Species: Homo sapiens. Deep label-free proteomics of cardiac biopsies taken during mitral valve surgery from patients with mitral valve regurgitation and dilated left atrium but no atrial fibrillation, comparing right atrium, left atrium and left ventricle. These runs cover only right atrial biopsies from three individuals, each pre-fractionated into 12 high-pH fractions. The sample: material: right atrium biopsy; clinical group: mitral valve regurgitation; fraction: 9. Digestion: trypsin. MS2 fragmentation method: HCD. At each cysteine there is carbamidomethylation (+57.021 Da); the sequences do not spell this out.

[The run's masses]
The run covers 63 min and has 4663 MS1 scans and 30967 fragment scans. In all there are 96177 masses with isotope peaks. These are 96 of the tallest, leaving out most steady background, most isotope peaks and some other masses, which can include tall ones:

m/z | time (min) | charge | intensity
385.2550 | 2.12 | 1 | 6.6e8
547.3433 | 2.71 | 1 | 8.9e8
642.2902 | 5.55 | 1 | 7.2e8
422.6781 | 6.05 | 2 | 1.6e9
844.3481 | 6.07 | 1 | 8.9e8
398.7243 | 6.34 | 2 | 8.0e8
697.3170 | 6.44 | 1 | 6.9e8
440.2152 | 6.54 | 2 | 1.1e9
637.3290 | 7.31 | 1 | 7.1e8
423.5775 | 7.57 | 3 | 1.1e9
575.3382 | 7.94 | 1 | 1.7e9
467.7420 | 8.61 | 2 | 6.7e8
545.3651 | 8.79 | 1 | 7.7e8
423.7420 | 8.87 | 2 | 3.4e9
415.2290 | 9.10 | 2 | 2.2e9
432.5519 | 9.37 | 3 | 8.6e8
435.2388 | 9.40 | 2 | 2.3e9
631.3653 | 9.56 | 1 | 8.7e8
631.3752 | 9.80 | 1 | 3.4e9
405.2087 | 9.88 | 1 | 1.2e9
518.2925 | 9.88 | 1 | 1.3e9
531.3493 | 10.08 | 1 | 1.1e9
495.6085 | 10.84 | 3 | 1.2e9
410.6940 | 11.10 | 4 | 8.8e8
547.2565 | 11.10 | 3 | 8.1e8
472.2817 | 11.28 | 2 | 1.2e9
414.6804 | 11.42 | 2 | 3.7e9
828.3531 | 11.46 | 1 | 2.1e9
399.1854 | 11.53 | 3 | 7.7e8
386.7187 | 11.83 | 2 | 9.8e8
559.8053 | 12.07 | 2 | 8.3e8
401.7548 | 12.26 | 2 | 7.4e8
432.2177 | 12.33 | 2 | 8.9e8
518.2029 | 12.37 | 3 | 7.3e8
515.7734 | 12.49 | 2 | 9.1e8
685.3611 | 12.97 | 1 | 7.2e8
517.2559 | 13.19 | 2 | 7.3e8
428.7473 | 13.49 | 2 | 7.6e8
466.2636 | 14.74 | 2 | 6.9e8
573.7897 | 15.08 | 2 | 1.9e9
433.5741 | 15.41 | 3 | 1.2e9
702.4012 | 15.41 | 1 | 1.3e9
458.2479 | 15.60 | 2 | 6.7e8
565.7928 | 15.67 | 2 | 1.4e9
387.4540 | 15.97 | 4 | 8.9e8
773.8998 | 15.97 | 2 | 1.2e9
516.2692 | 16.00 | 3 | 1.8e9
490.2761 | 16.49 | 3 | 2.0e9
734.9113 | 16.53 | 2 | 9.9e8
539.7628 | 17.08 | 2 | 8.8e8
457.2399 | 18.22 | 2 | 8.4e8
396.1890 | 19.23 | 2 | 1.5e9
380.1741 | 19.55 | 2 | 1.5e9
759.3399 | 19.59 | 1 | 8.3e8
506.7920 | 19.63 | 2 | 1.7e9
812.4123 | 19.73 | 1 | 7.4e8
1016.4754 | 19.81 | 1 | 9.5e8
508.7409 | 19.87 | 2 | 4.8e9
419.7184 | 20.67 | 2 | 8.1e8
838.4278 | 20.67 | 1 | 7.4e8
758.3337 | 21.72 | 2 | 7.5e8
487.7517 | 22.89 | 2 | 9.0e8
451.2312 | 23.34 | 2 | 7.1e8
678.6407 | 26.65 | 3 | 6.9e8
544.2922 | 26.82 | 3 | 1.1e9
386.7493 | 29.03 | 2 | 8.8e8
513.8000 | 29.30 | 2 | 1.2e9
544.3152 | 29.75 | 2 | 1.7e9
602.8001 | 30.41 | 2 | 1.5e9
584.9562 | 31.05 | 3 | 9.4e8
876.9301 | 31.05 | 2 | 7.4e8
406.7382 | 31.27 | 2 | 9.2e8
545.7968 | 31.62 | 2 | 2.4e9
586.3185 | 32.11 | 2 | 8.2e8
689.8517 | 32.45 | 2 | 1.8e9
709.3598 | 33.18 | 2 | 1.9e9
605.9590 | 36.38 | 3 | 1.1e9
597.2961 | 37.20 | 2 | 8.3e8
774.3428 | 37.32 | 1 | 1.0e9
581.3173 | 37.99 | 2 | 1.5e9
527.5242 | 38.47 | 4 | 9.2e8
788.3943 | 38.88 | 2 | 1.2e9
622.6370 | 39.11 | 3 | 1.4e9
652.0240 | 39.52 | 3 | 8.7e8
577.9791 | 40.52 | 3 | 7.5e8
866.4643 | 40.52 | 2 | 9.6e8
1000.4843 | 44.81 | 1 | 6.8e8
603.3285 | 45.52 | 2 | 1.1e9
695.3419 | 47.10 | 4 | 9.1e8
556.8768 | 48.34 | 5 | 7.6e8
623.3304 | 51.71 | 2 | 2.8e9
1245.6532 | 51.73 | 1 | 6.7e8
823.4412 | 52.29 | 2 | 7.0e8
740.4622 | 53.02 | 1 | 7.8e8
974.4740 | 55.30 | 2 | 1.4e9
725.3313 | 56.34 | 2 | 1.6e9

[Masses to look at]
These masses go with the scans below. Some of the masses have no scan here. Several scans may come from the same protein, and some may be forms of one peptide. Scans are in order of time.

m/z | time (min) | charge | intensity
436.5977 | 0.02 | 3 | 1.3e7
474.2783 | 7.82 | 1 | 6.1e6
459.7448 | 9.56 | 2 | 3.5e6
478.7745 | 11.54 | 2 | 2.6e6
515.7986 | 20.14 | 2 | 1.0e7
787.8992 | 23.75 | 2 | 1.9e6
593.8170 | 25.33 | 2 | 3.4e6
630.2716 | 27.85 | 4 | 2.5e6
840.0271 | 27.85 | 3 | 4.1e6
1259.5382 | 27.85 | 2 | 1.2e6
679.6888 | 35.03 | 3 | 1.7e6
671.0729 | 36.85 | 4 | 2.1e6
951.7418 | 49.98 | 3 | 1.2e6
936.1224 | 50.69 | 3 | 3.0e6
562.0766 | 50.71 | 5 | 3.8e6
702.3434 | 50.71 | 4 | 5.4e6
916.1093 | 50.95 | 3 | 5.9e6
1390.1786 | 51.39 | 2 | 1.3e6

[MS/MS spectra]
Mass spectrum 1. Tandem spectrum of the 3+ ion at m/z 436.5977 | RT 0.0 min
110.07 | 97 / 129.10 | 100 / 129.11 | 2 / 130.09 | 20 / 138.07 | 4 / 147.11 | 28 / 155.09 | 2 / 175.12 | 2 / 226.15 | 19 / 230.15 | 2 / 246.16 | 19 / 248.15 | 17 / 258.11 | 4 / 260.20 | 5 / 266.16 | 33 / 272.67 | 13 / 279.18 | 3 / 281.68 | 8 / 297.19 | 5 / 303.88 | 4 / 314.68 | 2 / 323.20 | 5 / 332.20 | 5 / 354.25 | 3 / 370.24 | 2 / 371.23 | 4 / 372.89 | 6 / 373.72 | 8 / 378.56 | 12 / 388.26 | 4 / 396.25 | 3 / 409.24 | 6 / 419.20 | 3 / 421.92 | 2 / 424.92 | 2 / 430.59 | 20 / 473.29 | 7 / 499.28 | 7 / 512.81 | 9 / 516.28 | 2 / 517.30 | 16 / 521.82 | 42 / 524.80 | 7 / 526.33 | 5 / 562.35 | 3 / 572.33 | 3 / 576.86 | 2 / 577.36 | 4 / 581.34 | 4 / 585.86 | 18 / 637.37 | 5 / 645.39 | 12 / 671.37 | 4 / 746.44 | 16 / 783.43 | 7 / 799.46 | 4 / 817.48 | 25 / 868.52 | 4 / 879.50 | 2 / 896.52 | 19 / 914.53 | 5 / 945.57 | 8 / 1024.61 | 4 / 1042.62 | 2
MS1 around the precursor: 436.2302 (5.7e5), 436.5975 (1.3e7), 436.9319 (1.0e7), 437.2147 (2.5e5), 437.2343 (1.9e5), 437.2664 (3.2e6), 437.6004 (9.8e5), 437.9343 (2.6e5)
Sequence: HKPKATKEQLK
Posterior probability: 0.99
Ion assignments:
m/z 110.07: imm. H
m/z 129.10: y1-H2O
m/z 130.09: y1-NH3
m/z 147.11: y1
m/z 226.15: internal KP
m/z 230.15: internal TK
m/z 246.16: b4^2
m/z 248.15: b2-H2O
m/z 258.11: internal EQ
m/z 260.20: y2
m/z 266.16: b2
m/z 272.67: b5-H2O^2
m/z 281.68: b5^2
m/z 297.19: internal PKA
m/z 314.68: y5-NH3^2
m/z 323.20: y5^2
m/z 332.20: b6^2
m/z 354.25: internal KPK
m/z 370.24: y3-H2O
m/z 371.23: y3-NH3
m/z 373.72: y6^2
m/z 388.26: y3
m/z 396.25: b7^2
m/z 409.24: y7^2
m/z 430.59: precursor-H2O^3
m/z 473.29: y8^2
m/z 499.28: y4-H2O
m/z 512.81: y9-H2O^2
m/z 516.28: b9-NH3^2
m/z 517.30: y4
m/z 521.82: y9^2
m/z 524.80: b9^2
m/z 526.33: internal PKATK
m/z 562.35: b5
m/z 572.33: b10-H2O^2
m/z 576.86: y10-H2O^2
m/z 581.34: b10^2
m/z 585.86: y10^2
m/z 645.39: y5
m/z 746.44: y6
m/z 799.46: y7-H2O
m/z 817.48: y7
m/z 945.57: y8
m/z 1024.61: y9-H2O
m/z 1042.62: y9

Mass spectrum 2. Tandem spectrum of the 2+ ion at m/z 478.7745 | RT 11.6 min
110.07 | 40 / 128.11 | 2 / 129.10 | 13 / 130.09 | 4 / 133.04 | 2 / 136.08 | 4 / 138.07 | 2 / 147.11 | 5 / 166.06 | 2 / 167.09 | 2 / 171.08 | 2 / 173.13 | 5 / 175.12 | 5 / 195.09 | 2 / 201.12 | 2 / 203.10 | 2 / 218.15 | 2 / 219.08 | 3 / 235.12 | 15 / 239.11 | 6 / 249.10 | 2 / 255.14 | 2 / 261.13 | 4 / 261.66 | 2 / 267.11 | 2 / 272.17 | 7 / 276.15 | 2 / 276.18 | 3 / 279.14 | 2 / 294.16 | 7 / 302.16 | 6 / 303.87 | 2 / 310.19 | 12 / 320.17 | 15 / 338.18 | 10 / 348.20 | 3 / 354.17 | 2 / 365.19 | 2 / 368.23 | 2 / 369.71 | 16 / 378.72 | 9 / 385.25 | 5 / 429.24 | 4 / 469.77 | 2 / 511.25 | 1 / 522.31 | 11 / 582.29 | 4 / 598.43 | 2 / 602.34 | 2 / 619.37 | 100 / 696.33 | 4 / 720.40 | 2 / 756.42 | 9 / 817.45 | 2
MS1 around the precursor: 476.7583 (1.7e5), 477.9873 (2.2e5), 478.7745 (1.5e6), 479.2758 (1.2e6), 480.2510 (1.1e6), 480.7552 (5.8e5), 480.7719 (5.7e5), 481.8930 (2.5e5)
Sequence: VTHPHLPR
Posterior probability: 0.99
Ion assignments:
m/z 110.07: imm. H
m/z 173.13: a2
m/z 175.12: y1
m/z 201.12: b2
m/z 235.12: internal HP
m/z 239.11: internal TH
m/z 255.14: y2-NH3
m/z 261.66: y4^2
m/z 272.17: y2
m/z 310.19: y5^2
m/z 320.17: b3-H2O
m/z 338.18: b3
m/z 348.20: internal PHL
m/z 368.23: y3-NH3
m/z 378.72: y6^2
m/z 385.25: y3
m/z 429.24: y7^2
m/z 469.77: precursor-H2O^2
m/z 522.31: y4
m/z 602.34: y5-NH3
m/z 619.37: y5
m/z 756.42: y6

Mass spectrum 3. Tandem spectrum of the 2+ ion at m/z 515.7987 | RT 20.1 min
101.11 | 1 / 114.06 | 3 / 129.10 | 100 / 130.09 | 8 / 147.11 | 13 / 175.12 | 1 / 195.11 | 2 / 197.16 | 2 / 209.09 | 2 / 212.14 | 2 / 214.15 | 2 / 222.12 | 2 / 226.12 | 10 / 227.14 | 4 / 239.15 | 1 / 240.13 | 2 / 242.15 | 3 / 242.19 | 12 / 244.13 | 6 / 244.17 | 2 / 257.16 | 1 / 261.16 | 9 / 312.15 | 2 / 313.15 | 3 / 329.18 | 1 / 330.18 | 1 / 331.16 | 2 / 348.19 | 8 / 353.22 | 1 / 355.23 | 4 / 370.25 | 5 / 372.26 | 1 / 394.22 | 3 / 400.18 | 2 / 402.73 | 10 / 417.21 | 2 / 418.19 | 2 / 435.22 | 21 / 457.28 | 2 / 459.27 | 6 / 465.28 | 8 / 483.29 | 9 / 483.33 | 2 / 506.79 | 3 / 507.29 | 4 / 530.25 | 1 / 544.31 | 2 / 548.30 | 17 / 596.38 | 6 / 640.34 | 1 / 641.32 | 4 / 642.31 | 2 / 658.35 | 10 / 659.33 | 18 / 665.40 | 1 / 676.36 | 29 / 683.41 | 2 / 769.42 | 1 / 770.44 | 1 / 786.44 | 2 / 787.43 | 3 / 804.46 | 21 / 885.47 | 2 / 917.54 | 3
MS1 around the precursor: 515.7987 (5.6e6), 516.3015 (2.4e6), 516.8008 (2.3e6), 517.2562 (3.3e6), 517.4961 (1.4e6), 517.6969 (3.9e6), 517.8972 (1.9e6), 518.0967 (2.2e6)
Sequence: [+42.0106]-ALKQISSNK
Posterior probability: 0.99
Ion assignments:
m/z 101.11: imm. K
m/z 114.06: b1
m/z 129.10: y1-H2O
m/z 130.09: y1-NH3
m/z 147.11: y1
m/z 227.14: b2
m/z 242.15: b4^2
m/z 242.19: internal LK
m/z 244.13: y2-NH3
m/z 257.16: internal KQ
m/z 261.16: y2
m/z 329.18: internal QIS
m/z 330.18: y3-H2O
m/z 331.16: y3-NH3
m/z 348.19: y3
m/z 355.23: b3
m/z 370.25: internal LKQ
m/z 394.22: y7-NH3^2
m/z 402.73: y7^2
m/z 417.21: y4-H2O
m/z 418.19: y4-NH3
m/z 435.22: y4
m/z 457.28: internal KQIS
m/z 459.27: y8^2
m/z 465.28: b4-H2O
m/z 483.29: b4
m/z 483.33: internal LKQI
m/z 506.79: precursor-H2O^2
m/z 507.29: precursor-NH3^2
m/z 548.30: y5
m/z 596.38: b5
m/z 658.35: y6-H2O
m/z 659.33: y6-NH3
m/z 665.40: b6-H2O
m/z 676.36: y6
m/z 683.41: b6
m/z 770.44: b7
m/z 786.44: y7-H2O
m/z 787.43: y7-NH3
m/z 804.46: y7
m/z 917.54: y8

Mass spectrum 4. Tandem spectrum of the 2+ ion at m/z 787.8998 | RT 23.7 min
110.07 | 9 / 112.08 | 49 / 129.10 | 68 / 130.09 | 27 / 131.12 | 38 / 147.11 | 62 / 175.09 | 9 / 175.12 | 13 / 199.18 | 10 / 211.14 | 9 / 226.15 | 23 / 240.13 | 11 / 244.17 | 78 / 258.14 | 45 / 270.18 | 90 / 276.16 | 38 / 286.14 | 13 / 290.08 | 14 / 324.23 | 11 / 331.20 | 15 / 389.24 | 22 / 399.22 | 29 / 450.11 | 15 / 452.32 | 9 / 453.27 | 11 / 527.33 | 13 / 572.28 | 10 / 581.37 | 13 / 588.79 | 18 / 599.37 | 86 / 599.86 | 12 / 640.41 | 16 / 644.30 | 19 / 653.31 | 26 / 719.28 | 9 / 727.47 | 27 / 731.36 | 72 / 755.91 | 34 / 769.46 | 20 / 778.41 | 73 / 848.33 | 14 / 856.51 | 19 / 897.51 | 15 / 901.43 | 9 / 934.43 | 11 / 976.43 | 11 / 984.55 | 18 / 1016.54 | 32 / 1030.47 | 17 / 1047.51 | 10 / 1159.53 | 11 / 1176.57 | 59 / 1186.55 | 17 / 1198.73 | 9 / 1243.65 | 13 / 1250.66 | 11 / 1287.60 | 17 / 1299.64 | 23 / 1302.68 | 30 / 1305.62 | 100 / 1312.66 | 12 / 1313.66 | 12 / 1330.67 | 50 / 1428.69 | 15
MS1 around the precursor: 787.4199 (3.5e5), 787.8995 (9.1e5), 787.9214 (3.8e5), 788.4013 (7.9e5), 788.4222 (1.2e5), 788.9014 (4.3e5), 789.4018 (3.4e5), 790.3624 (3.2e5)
Sequence: LK[+27.9949]ECCEKPLLEK
Posterior probability: 0.75
Competing matches: [+27.9949]-LKECCEKPLLEK, probability 0.10
The doubt is over which residue is modified.
Ion assignments, taking the likeliest candidate:
m/z 129.10: y1-H2O
m/z 130.09: y1-NH3
m/z 147.11: y1
m/z 211.14: internal PL
m/z 226.15: internal KP
m/z 258.14: y2-H2O
m/z 270.18: b2
m/z 276.16: y2
m/z 286.14: internal K[+27.9949]E
m/z 290.08: internal EC
m/z 324.23: internal PLL
m/z 389.24: y3
m/z 399.22: b3
m/z 450.11: internal ECC
m/z 452.32: internal KPLL
m/z 453.27: internal PLLE
m/z 581.37: y5-H2O
m/z 588.79: y9^2
m/z 599.37: y5
m/z 644.30: y10-H2O^2
m/z 653.31: y10^2
m/z 719.28: b5
m/z 727.47: y6
m/z 731.36: y11^2
m/z 848.33: b6
m/z 856.51: y7
m/z 976.43: b7
m/z 1016.54: y8
m/z 1176.57: y9
m/z 1186.55: b9
m/z 1287.60: y10-H2O
m/z 1299.64: b10
m/z 1305.62: y10
m/z 1428.69: b11

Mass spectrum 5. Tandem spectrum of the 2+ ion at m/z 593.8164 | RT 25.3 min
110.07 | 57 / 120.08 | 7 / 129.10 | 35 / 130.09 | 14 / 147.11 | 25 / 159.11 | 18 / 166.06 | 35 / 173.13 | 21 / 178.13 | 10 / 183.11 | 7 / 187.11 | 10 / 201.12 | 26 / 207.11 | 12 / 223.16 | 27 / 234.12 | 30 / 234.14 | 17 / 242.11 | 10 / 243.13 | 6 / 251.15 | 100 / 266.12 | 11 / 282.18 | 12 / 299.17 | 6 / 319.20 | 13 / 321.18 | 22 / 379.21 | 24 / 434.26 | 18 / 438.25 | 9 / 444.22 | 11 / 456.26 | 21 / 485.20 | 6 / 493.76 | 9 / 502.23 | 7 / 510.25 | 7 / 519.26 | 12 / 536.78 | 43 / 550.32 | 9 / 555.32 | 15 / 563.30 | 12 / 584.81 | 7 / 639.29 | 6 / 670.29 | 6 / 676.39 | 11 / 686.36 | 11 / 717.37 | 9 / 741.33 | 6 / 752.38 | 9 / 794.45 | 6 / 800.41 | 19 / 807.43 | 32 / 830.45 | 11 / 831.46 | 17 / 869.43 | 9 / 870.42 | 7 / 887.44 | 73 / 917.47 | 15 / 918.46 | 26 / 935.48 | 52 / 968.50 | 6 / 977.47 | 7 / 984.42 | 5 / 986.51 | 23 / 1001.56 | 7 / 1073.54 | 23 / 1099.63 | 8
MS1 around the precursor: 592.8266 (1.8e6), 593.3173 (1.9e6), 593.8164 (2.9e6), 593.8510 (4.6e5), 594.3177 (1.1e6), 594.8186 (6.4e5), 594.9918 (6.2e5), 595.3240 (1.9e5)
Sequence: LSVSNMVHTAK
Posterior probability: 0.99
Ion assignments:
m/z 110.07: imm. H
m/z 129.10: y1-H2O
m/z 130.09: y1-NH3
m/z 147.11: y1
m/z 173.13: a2
m/z 183.11: b2-H2O
m/z 201.12: b2
m/z 282.18: b3-H2O
m/z 319.20: y3
m/z 438.25: y4-H2O
m/z 444.22: y8^2
m/z 456.26: y4
m/z 493.76: y9^2
m/z 555.32: y5
m/z 584.81: precursor-H2O^2
m/z 686.36: y6
m/z 800.41: y7
m/z 869.43: y8-H2O
m/z 870.42: y8-NH3
m/z 887.44: y8
m/z 968.50: y9-H2O
m/z 986.51: y9
m/z 1073.54: y10

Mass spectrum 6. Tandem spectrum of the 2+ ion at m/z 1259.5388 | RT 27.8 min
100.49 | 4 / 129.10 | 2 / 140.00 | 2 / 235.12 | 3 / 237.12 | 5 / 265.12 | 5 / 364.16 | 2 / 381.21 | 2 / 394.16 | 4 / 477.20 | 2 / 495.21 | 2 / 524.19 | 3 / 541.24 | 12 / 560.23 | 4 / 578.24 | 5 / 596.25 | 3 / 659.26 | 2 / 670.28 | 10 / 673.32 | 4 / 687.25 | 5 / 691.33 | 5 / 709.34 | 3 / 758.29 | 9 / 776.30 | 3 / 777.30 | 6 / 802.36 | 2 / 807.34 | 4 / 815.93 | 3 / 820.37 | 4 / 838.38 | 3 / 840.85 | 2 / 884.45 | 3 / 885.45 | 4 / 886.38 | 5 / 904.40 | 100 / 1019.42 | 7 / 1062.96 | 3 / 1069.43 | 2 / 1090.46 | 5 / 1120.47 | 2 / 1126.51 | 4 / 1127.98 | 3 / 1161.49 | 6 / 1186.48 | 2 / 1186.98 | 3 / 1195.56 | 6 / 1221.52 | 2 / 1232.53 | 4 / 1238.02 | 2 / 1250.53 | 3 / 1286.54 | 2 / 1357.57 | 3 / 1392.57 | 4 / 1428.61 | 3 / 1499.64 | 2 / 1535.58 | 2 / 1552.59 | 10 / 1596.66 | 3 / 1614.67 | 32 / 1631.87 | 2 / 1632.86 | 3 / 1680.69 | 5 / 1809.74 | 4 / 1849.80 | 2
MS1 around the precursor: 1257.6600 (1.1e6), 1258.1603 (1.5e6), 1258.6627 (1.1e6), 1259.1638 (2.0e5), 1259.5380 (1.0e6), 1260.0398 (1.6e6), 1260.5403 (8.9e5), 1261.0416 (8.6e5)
Sequence: TYETTLEKCCAAADPHECYAK
Posterior probability: 0.99
Ion assignments:
m/z 129.10: y1-H2O
m/z 235.12: internal PH
m/z 237.12: a2
m/z 265.12: b2
m/z 364.16: internal PHE
m/z 381.21: y3
m/z 394.16: b3
m/z 477.20: b4-H2O
m/z 495.21: b4
m/z 524.19: internal PHEC
m/z 541.24: y4
m/z 578.24: b5-H2O
m/z 596.25: b5
m/z 670.28: y5
m/z 687.25: internal PHECY
m/z 691.33: b6-H2O
m/z 709.34: b6
m/z 758.29: internal PHECYA
m/z 807.34: y6
m/z 820.37: b7-H2O
m/z 838.38: b7
m/z 840.85: y14^2
m/z 904.40: y7
m/z 1019.42: y8
m/z 1062.96: y18^2
m/z 1069.43: b18^2
m/z 1090.46: y9
m/z 1126.51: b9
m/z 1161.49: y10
m/z 1186.48: b20^2
m/z 1186.98: b20^2 13C
m/z 1232.53: y11
m/z 1250.53: precursor-H2O^2
m/z 1286.54: b10
m/z 1357.57: b11
m/z 1392.57: y12
m/z 1428.61: b12
m/z 1499.64: b13
m/z 1535.58: y13-NH3
m/z 1552.59: y13
m/z 1596.66: b14-H2O
m/z 1614.67: b14
m/z 1680.69: y14
m/z 1809.74: y15

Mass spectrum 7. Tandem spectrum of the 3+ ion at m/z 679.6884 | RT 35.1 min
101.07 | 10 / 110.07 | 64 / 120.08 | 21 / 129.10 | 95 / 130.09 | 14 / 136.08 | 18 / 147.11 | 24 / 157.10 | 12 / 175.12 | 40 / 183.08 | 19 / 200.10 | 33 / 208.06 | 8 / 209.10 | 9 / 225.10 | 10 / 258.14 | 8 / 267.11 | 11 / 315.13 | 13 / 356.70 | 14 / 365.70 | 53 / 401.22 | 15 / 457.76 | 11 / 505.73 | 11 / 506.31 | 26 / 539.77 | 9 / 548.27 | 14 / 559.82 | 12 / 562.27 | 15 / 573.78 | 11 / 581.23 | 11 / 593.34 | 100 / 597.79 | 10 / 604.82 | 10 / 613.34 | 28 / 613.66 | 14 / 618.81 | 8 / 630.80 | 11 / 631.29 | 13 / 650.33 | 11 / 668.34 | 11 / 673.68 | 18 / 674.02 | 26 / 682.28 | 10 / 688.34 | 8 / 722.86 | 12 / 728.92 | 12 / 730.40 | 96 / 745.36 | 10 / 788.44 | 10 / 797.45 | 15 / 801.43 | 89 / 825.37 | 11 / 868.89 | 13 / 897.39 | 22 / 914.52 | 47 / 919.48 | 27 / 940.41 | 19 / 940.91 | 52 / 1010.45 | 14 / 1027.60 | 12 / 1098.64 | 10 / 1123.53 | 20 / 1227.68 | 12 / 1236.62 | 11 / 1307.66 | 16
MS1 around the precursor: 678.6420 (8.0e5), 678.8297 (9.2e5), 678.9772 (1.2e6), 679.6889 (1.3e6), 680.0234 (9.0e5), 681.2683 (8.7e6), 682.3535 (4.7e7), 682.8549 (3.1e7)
Sequence: AQDEHTKEALLAHSFLAR
Posterior probability: 0.99
Ion assignments:
m/z 101.07: imm. Q
m/z 110.07: imm. H
m/z 120.08: imm. F
m/z 175.12: y1
m/z 183.08: b2-NH3
m/z 200.10: b2
m/z 209.10: internal AH
m/z 225.10: internal HS
m/z 258.14: internal KE
m/z 267.11: internal EH
m/z 315.13: b3
m/z 356.70: y6-H2O^2
m/z 365.70: y6^2
m/z 401.22: y7^2
m/z 457.76: y8^2
m/z 505.73: b9^2
m/z 506.31: y4
m/z 562.27: b10^2
m/z 581.23: b5
m/z 593.34: y5
m/z 618.81: b11^2
m/z 673.68: precursor-H2O^3
m/z 674.02: precursor-NH3^3
m/z 682.28: b6
m/z 722.86: b13^2
m/z 728.92: y13^2
m/z 730.40: y6
m/z 788.44: y14-H2O^2
m/z 797.45: y14^2
m/z 801.43: y7
m/z 914.52: y8
m/z 919.48: y16^2
m/z 1010.45: b9
m/z 1027.60: y9
m/z 1098.64: y10
m/z 1123.53: b10
m/z 1227.68: y11
m/z 1236.62: b11
m/z 1307.66: b12

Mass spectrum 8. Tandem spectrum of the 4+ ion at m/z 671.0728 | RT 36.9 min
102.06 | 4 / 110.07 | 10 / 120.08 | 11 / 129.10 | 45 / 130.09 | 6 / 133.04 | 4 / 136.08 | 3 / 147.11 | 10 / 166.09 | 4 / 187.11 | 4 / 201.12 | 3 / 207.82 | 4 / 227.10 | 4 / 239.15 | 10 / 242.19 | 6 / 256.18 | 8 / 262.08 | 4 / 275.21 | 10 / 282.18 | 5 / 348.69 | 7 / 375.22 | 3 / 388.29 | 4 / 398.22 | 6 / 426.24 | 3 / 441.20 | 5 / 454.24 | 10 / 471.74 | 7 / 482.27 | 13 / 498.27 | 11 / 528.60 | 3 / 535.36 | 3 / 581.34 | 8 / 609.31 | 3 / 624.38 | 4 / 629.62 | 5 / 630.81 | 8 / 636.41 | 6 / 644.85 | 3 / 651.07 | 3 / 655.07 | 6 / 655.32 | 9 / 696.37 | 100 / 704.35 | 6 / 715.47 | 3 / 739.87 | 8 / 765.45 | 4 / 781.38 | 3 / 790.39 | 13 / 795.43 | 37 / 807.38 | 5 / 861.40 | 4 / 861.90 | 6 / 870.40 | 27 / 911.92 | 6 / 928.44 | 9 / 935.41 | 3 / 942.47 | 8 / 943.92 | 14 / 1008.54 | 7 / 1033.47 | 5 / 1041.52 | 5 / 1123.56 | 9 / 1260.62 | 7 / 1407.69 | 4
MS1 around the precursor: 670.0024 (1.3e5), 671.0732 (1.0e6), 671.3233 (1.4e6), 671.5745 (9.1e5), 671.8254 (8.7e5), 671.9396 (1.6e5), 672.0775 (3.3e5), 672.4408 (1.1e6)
Sequence: VRPEVDVM[+15.9949]CTAFHDNEETFLKK
Posterior probability: 0.99
Ion assignments:
m/z 102.06: imm. E
m/z 110.07: imm. H
m/z 120.08: b2-NH3^2
m/z 129.10: y1-H2O
m/z 130.09: y1-NH3
m/z 133.04: imm. C(cam)
m/z 147.11: y1
m/z 227.10: internal PE
m/z 239.15: b2-NH3
m/z 242.19: internal LK
m/z 256.18: b2
m/z 262.08: internal CT
m/z 275.21: y2
m/z 348.69: b6^2
m/z 388.29: y3
m/z 398.22: b7^2
m/z 441.20: internal PEVD
m/z 471.74: b8^2
m/z 482.27: b4
m/z 535.36: y4
m/z 581.34: b5
m/z 629.62: y15^3
m/z 630.81: y10^2
m/z 636.41: y5
m/z 655.07: precursor-CH4SO^4
m/z 655.32: precursor-CH4SO^4 13C
m/z 696.37: b6
m/z 704.35: y11^2
m/z 739.87: y12^2
m/z 765.45: y6
m/z 781.38: y13-H2O^2
m/z 790.39: y13^2
m/z 795.43: b7
m/z 861.40: y21^3
m/z 861.90: y14-NH3^2
m/z 870.40: y14^2
m/z 911.92: y15-CH4SO^2
m/z 935.41: y15-NH3^2
m/z 942.47: b8
m/z 943.92: y15^2
m/z 1008.54: y8
m/z 1123.56: y9
m/z 1260.62: y10
m/z 1407.69: y11

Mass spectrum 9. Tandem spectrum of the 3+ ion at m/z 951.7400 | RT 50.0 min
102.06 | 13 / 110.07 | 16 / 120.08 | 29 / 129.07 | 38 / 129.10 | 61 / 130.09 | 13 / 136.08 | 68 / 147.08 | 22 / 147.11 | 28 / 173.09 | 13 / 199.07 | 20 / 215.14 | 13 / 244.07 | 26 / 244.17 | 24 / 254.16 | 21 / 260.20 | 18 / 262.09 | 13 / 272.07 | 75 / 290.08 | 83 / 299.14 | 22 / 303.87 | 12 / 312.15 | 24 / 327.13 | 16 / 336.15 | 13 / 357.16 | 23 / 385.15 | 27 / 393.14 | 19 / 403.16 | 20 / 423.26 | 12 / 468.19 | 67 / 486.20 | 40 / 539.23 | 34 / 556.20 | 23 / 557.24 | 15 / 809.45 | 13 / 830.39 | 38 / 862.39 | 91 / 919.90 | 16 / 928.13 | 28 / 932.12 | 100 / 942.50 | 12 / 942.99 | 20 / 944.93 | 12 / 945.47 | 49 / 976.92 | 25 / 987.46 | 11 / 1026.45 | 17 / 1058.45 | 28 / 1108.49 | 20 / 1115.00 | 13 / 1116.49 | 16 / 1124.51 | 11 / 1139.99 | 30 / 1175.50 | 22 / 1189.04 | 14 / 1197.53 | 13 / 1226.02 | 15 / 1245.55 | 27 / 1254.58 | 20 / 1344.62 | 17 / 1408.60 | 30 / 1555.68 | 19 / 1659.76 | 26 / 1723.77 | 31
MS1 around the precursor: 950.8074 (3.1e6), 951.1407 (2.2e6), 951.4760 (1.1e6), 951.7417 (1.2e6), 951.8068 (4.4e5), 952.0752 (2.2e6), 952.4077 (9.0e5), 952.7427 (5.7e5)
Sequence: ECLTAYYNDPAFYEECKM[+15.9949]EYLK
Posterior probability: 0.99
Ion assignments:
m/z 102.06: a1
m/z 120.08: imm. F
m/z 129.10: y1-H2O
m/z 130.09: y1-NH3
m/z 136.08: imm. Y
m/z 147.11: y1
m/z 173.09: internal TA
m/z 215.14: internal LT
m/z 260.20: y2
m/z 262.09: a2
m/z 272.07: b2-H2O
m/z 290.08: b2
m/z 299.14: internal YY-CO
m/z 327.13: internal YY
m/z 336.15: internal TAY
m/z 385.15: b3-H2O
m/z 393.14: internal YND
m/z 403.16: b3
m/z 423.26: y3
m/z 486.20: b4-H2O
m/z 556.20: internal YYND
m/z 557.24: b5-H2O
m/z 830.39: y13-CH4SO^2
m/z 862.39: y13^2
m/z 919.90: y14^2
m/z 944.93: y15-CH4SO^2
m/z 976.92: y15^2
m/z 987.46: y7
m/z 1026.45: y16-CH4SO^2
m/z 1058.45: y16^2
m/z 1116.49: y8
m/z 1139.99: y17^2
m/z 1175.50: y18^2
m/z 1226.02: y19^2
m/z 1245.55: y9
m/z 1344.62: y10-CH4SO
m/z 1408.60: y10
m/z 1555.68: y11
m/z 1659.76: y13-CH4SO
m/z 1723.77: y13

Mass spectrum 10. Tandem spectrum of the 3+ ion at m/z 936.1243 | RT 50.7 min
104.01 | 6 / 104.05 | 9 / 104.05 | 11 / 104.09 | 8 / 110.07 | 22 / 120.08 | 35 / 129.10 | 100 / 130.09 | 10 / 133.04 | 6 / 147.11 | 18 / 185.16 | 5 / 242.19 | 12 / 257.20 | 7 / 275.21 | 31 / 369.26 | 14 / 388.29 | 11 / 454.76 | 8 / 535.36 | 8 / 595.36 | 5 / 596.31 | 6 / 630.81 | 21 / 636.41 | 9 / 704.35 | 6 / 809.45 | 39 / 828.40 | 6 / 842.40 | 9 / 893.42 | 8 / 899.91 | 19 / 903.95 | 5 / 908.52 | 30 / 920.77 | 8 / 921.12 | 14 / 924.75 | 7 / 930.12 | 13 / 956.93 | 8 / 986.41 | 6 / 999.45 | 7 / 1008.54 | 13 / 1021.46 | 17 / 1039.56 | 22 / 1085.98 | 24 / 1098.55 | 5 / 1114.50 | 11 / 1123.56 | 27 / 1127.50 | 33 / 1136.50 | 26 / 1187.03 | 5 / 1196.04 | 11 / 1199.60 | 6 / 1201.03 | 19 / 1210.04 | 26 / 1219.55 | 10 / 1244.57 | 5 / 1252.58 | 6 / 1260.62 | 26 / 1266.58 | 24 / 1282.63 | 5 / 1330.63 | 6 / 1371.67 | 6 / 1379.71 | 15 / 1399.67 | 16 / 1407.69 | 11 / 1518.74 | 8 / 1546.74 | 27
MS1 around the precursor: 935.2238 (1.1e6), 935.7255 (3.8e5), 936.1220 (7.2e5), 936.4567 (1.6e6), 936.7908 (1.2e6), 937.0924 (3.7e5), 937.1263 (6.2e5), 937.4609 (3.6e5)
Against scan 8, this peptide measures about 125.09 Da heavier. The peaks in common include scan 8's y4, y5, y8, y9, y10, y10^2, y11 and y11^2.
Sequence: LVRPEVDVMCT[+27.9949]AFHDNEETFLKK
Posterior probability: 0.85
Competing matches: other, probability 0.15
Ion assignments:
m/z 104.05: imm. M
m/z 110.07: imm. H
m/z 120.08: imm. F
m/z 129.10: y1-H2O
m/z 130.09: y1-NH3
m/z 133.04: imm. C(cam)
m/z 147.11: y1
m/z 185.16: a2
m/z 242.19: internal LK
m/z 257.20: y2-H2O
m/z 275.21: y2
m/z 369.26: b3
m/z 388.29: y3
m/z 454.76: b8^2
m/z 535.36: y4
m/z 595.36: b5
m/z 630.81: y10^2
m/z 636.41: y5
m/z 704.35: y11^2
m/z 809.45: b7
m/z 842.40: b14^2
m/z 899.91: b15^2
m/z 908.52: b8
m/z 930.12: precursor-H2O^3
m/z 956.93: b16^2
m/z 999.45: y16^2
m/z 1008.54: y8
m/z 1021.46: b17^2
m/z 1039.56: b9
m/z 1085.98: b18^2
m/z 1123.56: y9
m/z 1127.50: b19-H2O^2
m/z 1136.50: b19^2
m/z 1199.60: b10
m/z 1201.03: b20-H2O^2
m/z 1210.04: b20^2
m/z 1219.55: y20^2
m/z 1260.62: y10
m/z 1266.58: b21^2
m/z 1330.63: b22^2
m/z 1371.67: a12
m/z 1399.67: b12
m/z 1407.69: y11
m/z 1518.74: a13
m/z 1546.74: b13

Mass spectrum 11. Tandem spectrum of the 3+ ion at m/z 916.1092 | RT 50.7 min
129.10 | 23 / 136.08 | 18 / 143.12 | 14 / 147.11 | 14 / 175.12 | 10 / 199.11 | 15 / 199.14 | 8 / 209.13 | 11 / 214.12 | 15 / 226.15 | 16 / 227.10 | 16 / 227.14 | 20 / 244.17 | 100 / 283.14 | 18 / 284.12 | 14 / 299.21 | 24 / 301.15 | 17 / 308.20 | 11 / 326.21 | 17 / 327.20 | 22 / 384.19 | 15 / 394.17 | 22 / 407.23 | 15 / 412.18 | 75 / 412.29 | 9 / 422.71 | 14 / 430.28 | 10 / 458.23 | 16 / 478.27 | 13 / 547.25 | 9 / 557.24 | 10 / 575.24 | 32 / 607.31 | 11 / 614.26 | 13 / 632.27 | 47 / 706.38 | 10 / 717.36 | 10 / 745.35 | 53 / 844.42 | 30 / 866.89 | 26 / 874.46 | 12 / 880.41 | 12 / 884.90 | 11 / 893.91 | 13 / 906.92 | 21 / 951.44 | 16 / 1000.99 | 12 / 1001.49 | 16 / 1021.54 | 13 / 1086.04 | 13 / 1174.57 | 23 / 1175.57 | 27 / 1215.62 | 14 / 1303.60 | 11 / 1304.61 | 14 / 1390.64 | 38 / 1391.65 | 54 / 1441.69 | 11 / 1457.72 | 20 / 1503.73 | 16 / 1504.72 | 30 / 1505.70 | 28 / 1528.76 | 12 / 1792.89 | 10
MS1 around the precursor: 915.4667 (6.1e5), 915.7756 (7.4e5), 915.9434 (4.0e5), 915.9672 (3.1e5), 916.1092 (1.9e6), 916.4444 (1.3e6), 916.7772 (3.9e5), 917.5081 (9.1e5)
Sequence: no peptide assigned
Several fragments fit a peptide of similar m/z: GVGIISEGNETVEDIAAR/2 at m/z 915.47, with y1 175.12, b3 214.12, b4 327.20, y4 430.28, y8 874.46, y11 1174.57, y13 1390.64, y14 1503.73

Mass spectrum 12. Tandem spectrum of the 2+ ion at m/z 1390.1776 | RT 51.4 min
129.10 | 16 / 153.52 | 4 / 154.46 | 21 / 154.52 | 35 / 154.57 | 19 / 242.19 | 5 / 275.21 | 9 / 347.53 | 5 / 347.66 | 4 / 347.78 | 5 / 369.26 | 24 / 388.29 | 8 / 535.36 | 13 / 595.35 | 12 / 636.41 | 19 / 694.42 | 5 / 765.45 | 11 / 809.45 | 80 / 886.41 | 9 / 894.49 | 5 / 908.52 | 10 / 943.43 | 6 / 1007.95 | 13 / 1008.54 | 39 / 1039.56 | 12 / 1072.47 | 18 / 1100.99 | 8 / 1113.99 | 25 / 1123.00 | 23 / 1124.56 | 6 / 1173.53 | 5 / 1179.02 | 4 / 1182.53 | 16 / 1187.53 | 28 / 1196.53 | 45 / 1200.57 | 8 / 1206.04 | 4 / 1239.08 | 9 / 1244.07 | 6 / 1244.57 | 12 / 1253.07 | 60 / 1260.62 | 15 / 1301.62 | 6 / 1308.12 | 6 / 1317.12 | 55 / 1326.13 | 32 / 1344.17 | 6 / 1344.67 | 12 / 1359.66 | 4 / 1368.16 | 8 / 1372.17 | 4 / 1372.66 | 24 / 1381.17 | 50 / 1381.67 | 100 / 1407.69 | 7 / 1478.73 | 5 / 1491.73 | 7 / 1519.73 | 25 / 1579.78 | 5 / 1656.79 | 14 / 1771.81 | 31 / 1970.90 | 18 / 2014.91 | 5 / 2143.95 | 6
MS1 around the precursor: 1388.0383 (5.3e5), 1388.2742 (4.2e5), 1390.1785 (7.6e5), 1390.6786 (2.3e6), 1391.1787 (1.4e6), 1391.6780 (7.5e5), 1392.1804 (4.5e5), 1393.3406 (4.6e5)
Sequence: no reliable match

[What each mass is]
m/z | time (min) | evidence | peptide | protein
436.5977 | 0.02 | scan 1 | HKPKATKEQLK | ALB
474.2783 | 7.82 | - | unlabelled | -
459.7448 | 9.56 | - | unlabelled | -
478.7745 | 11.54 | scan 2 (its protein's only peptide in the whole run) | VTHPHLPR | Immunoglobulin epsilon heavy chain (P0DOX4) (or a close relative) (rests on one peptide)
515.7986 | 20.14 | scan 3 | [+42.0106]-ALKQISSNK | ESD
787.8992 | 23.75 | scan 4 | LK[+27.9949]ECCEKPLLEK (site uncertain) | ALB
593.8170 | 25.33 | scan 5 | LSVSNMVHTAK | RAB3GAP1
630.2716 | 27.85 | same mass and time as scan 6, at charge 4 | TYETTLEKCCAAADPHECYAK | ALB
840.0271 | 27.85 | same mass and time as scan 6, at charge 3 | TYETTLEKCCAAADPHECYAK | ALB
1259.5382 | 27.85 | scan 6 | TYETTLEKCCAAADPHECYAK | ALB
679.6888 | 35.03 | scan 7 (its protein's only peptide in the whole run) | AQDEHTKEALLAHSFLAR | TMEM143 (rests on one peptide)
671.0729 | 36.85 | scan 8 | VRPEVDVM[+15.9949]CTAFHDNEETFLKK | ALB
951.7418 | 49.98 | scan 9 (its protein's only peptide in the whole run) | ECLTAYYNDPAFYEECKM[+15.9949]EYLK | CMC1 (rests on one peptide)
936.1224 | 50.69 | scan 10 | LVRPEVDVMCT[+27.9949]AFHDNEETFLKK | ALB
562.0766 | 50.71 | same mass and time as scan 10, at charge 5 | LVRPEVDVMCT[+27.9949]AFHDNEETFLKK | ALB
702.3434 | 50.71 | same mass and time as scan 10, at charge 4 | LVRPEVDVMCT[+27.9949]AFHDNEETFLKK | ALB
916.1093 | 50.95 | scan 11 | unlabelled | -
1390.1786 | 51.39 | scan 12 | unlabelled | -

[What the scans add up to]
- Scans 1, 4, 6, 8 and 10: 5 peptides of Albumin (ALB, P02768). These scans cover residues 139-161, 299-310, 376-396 and 559-569 of its 609 residues.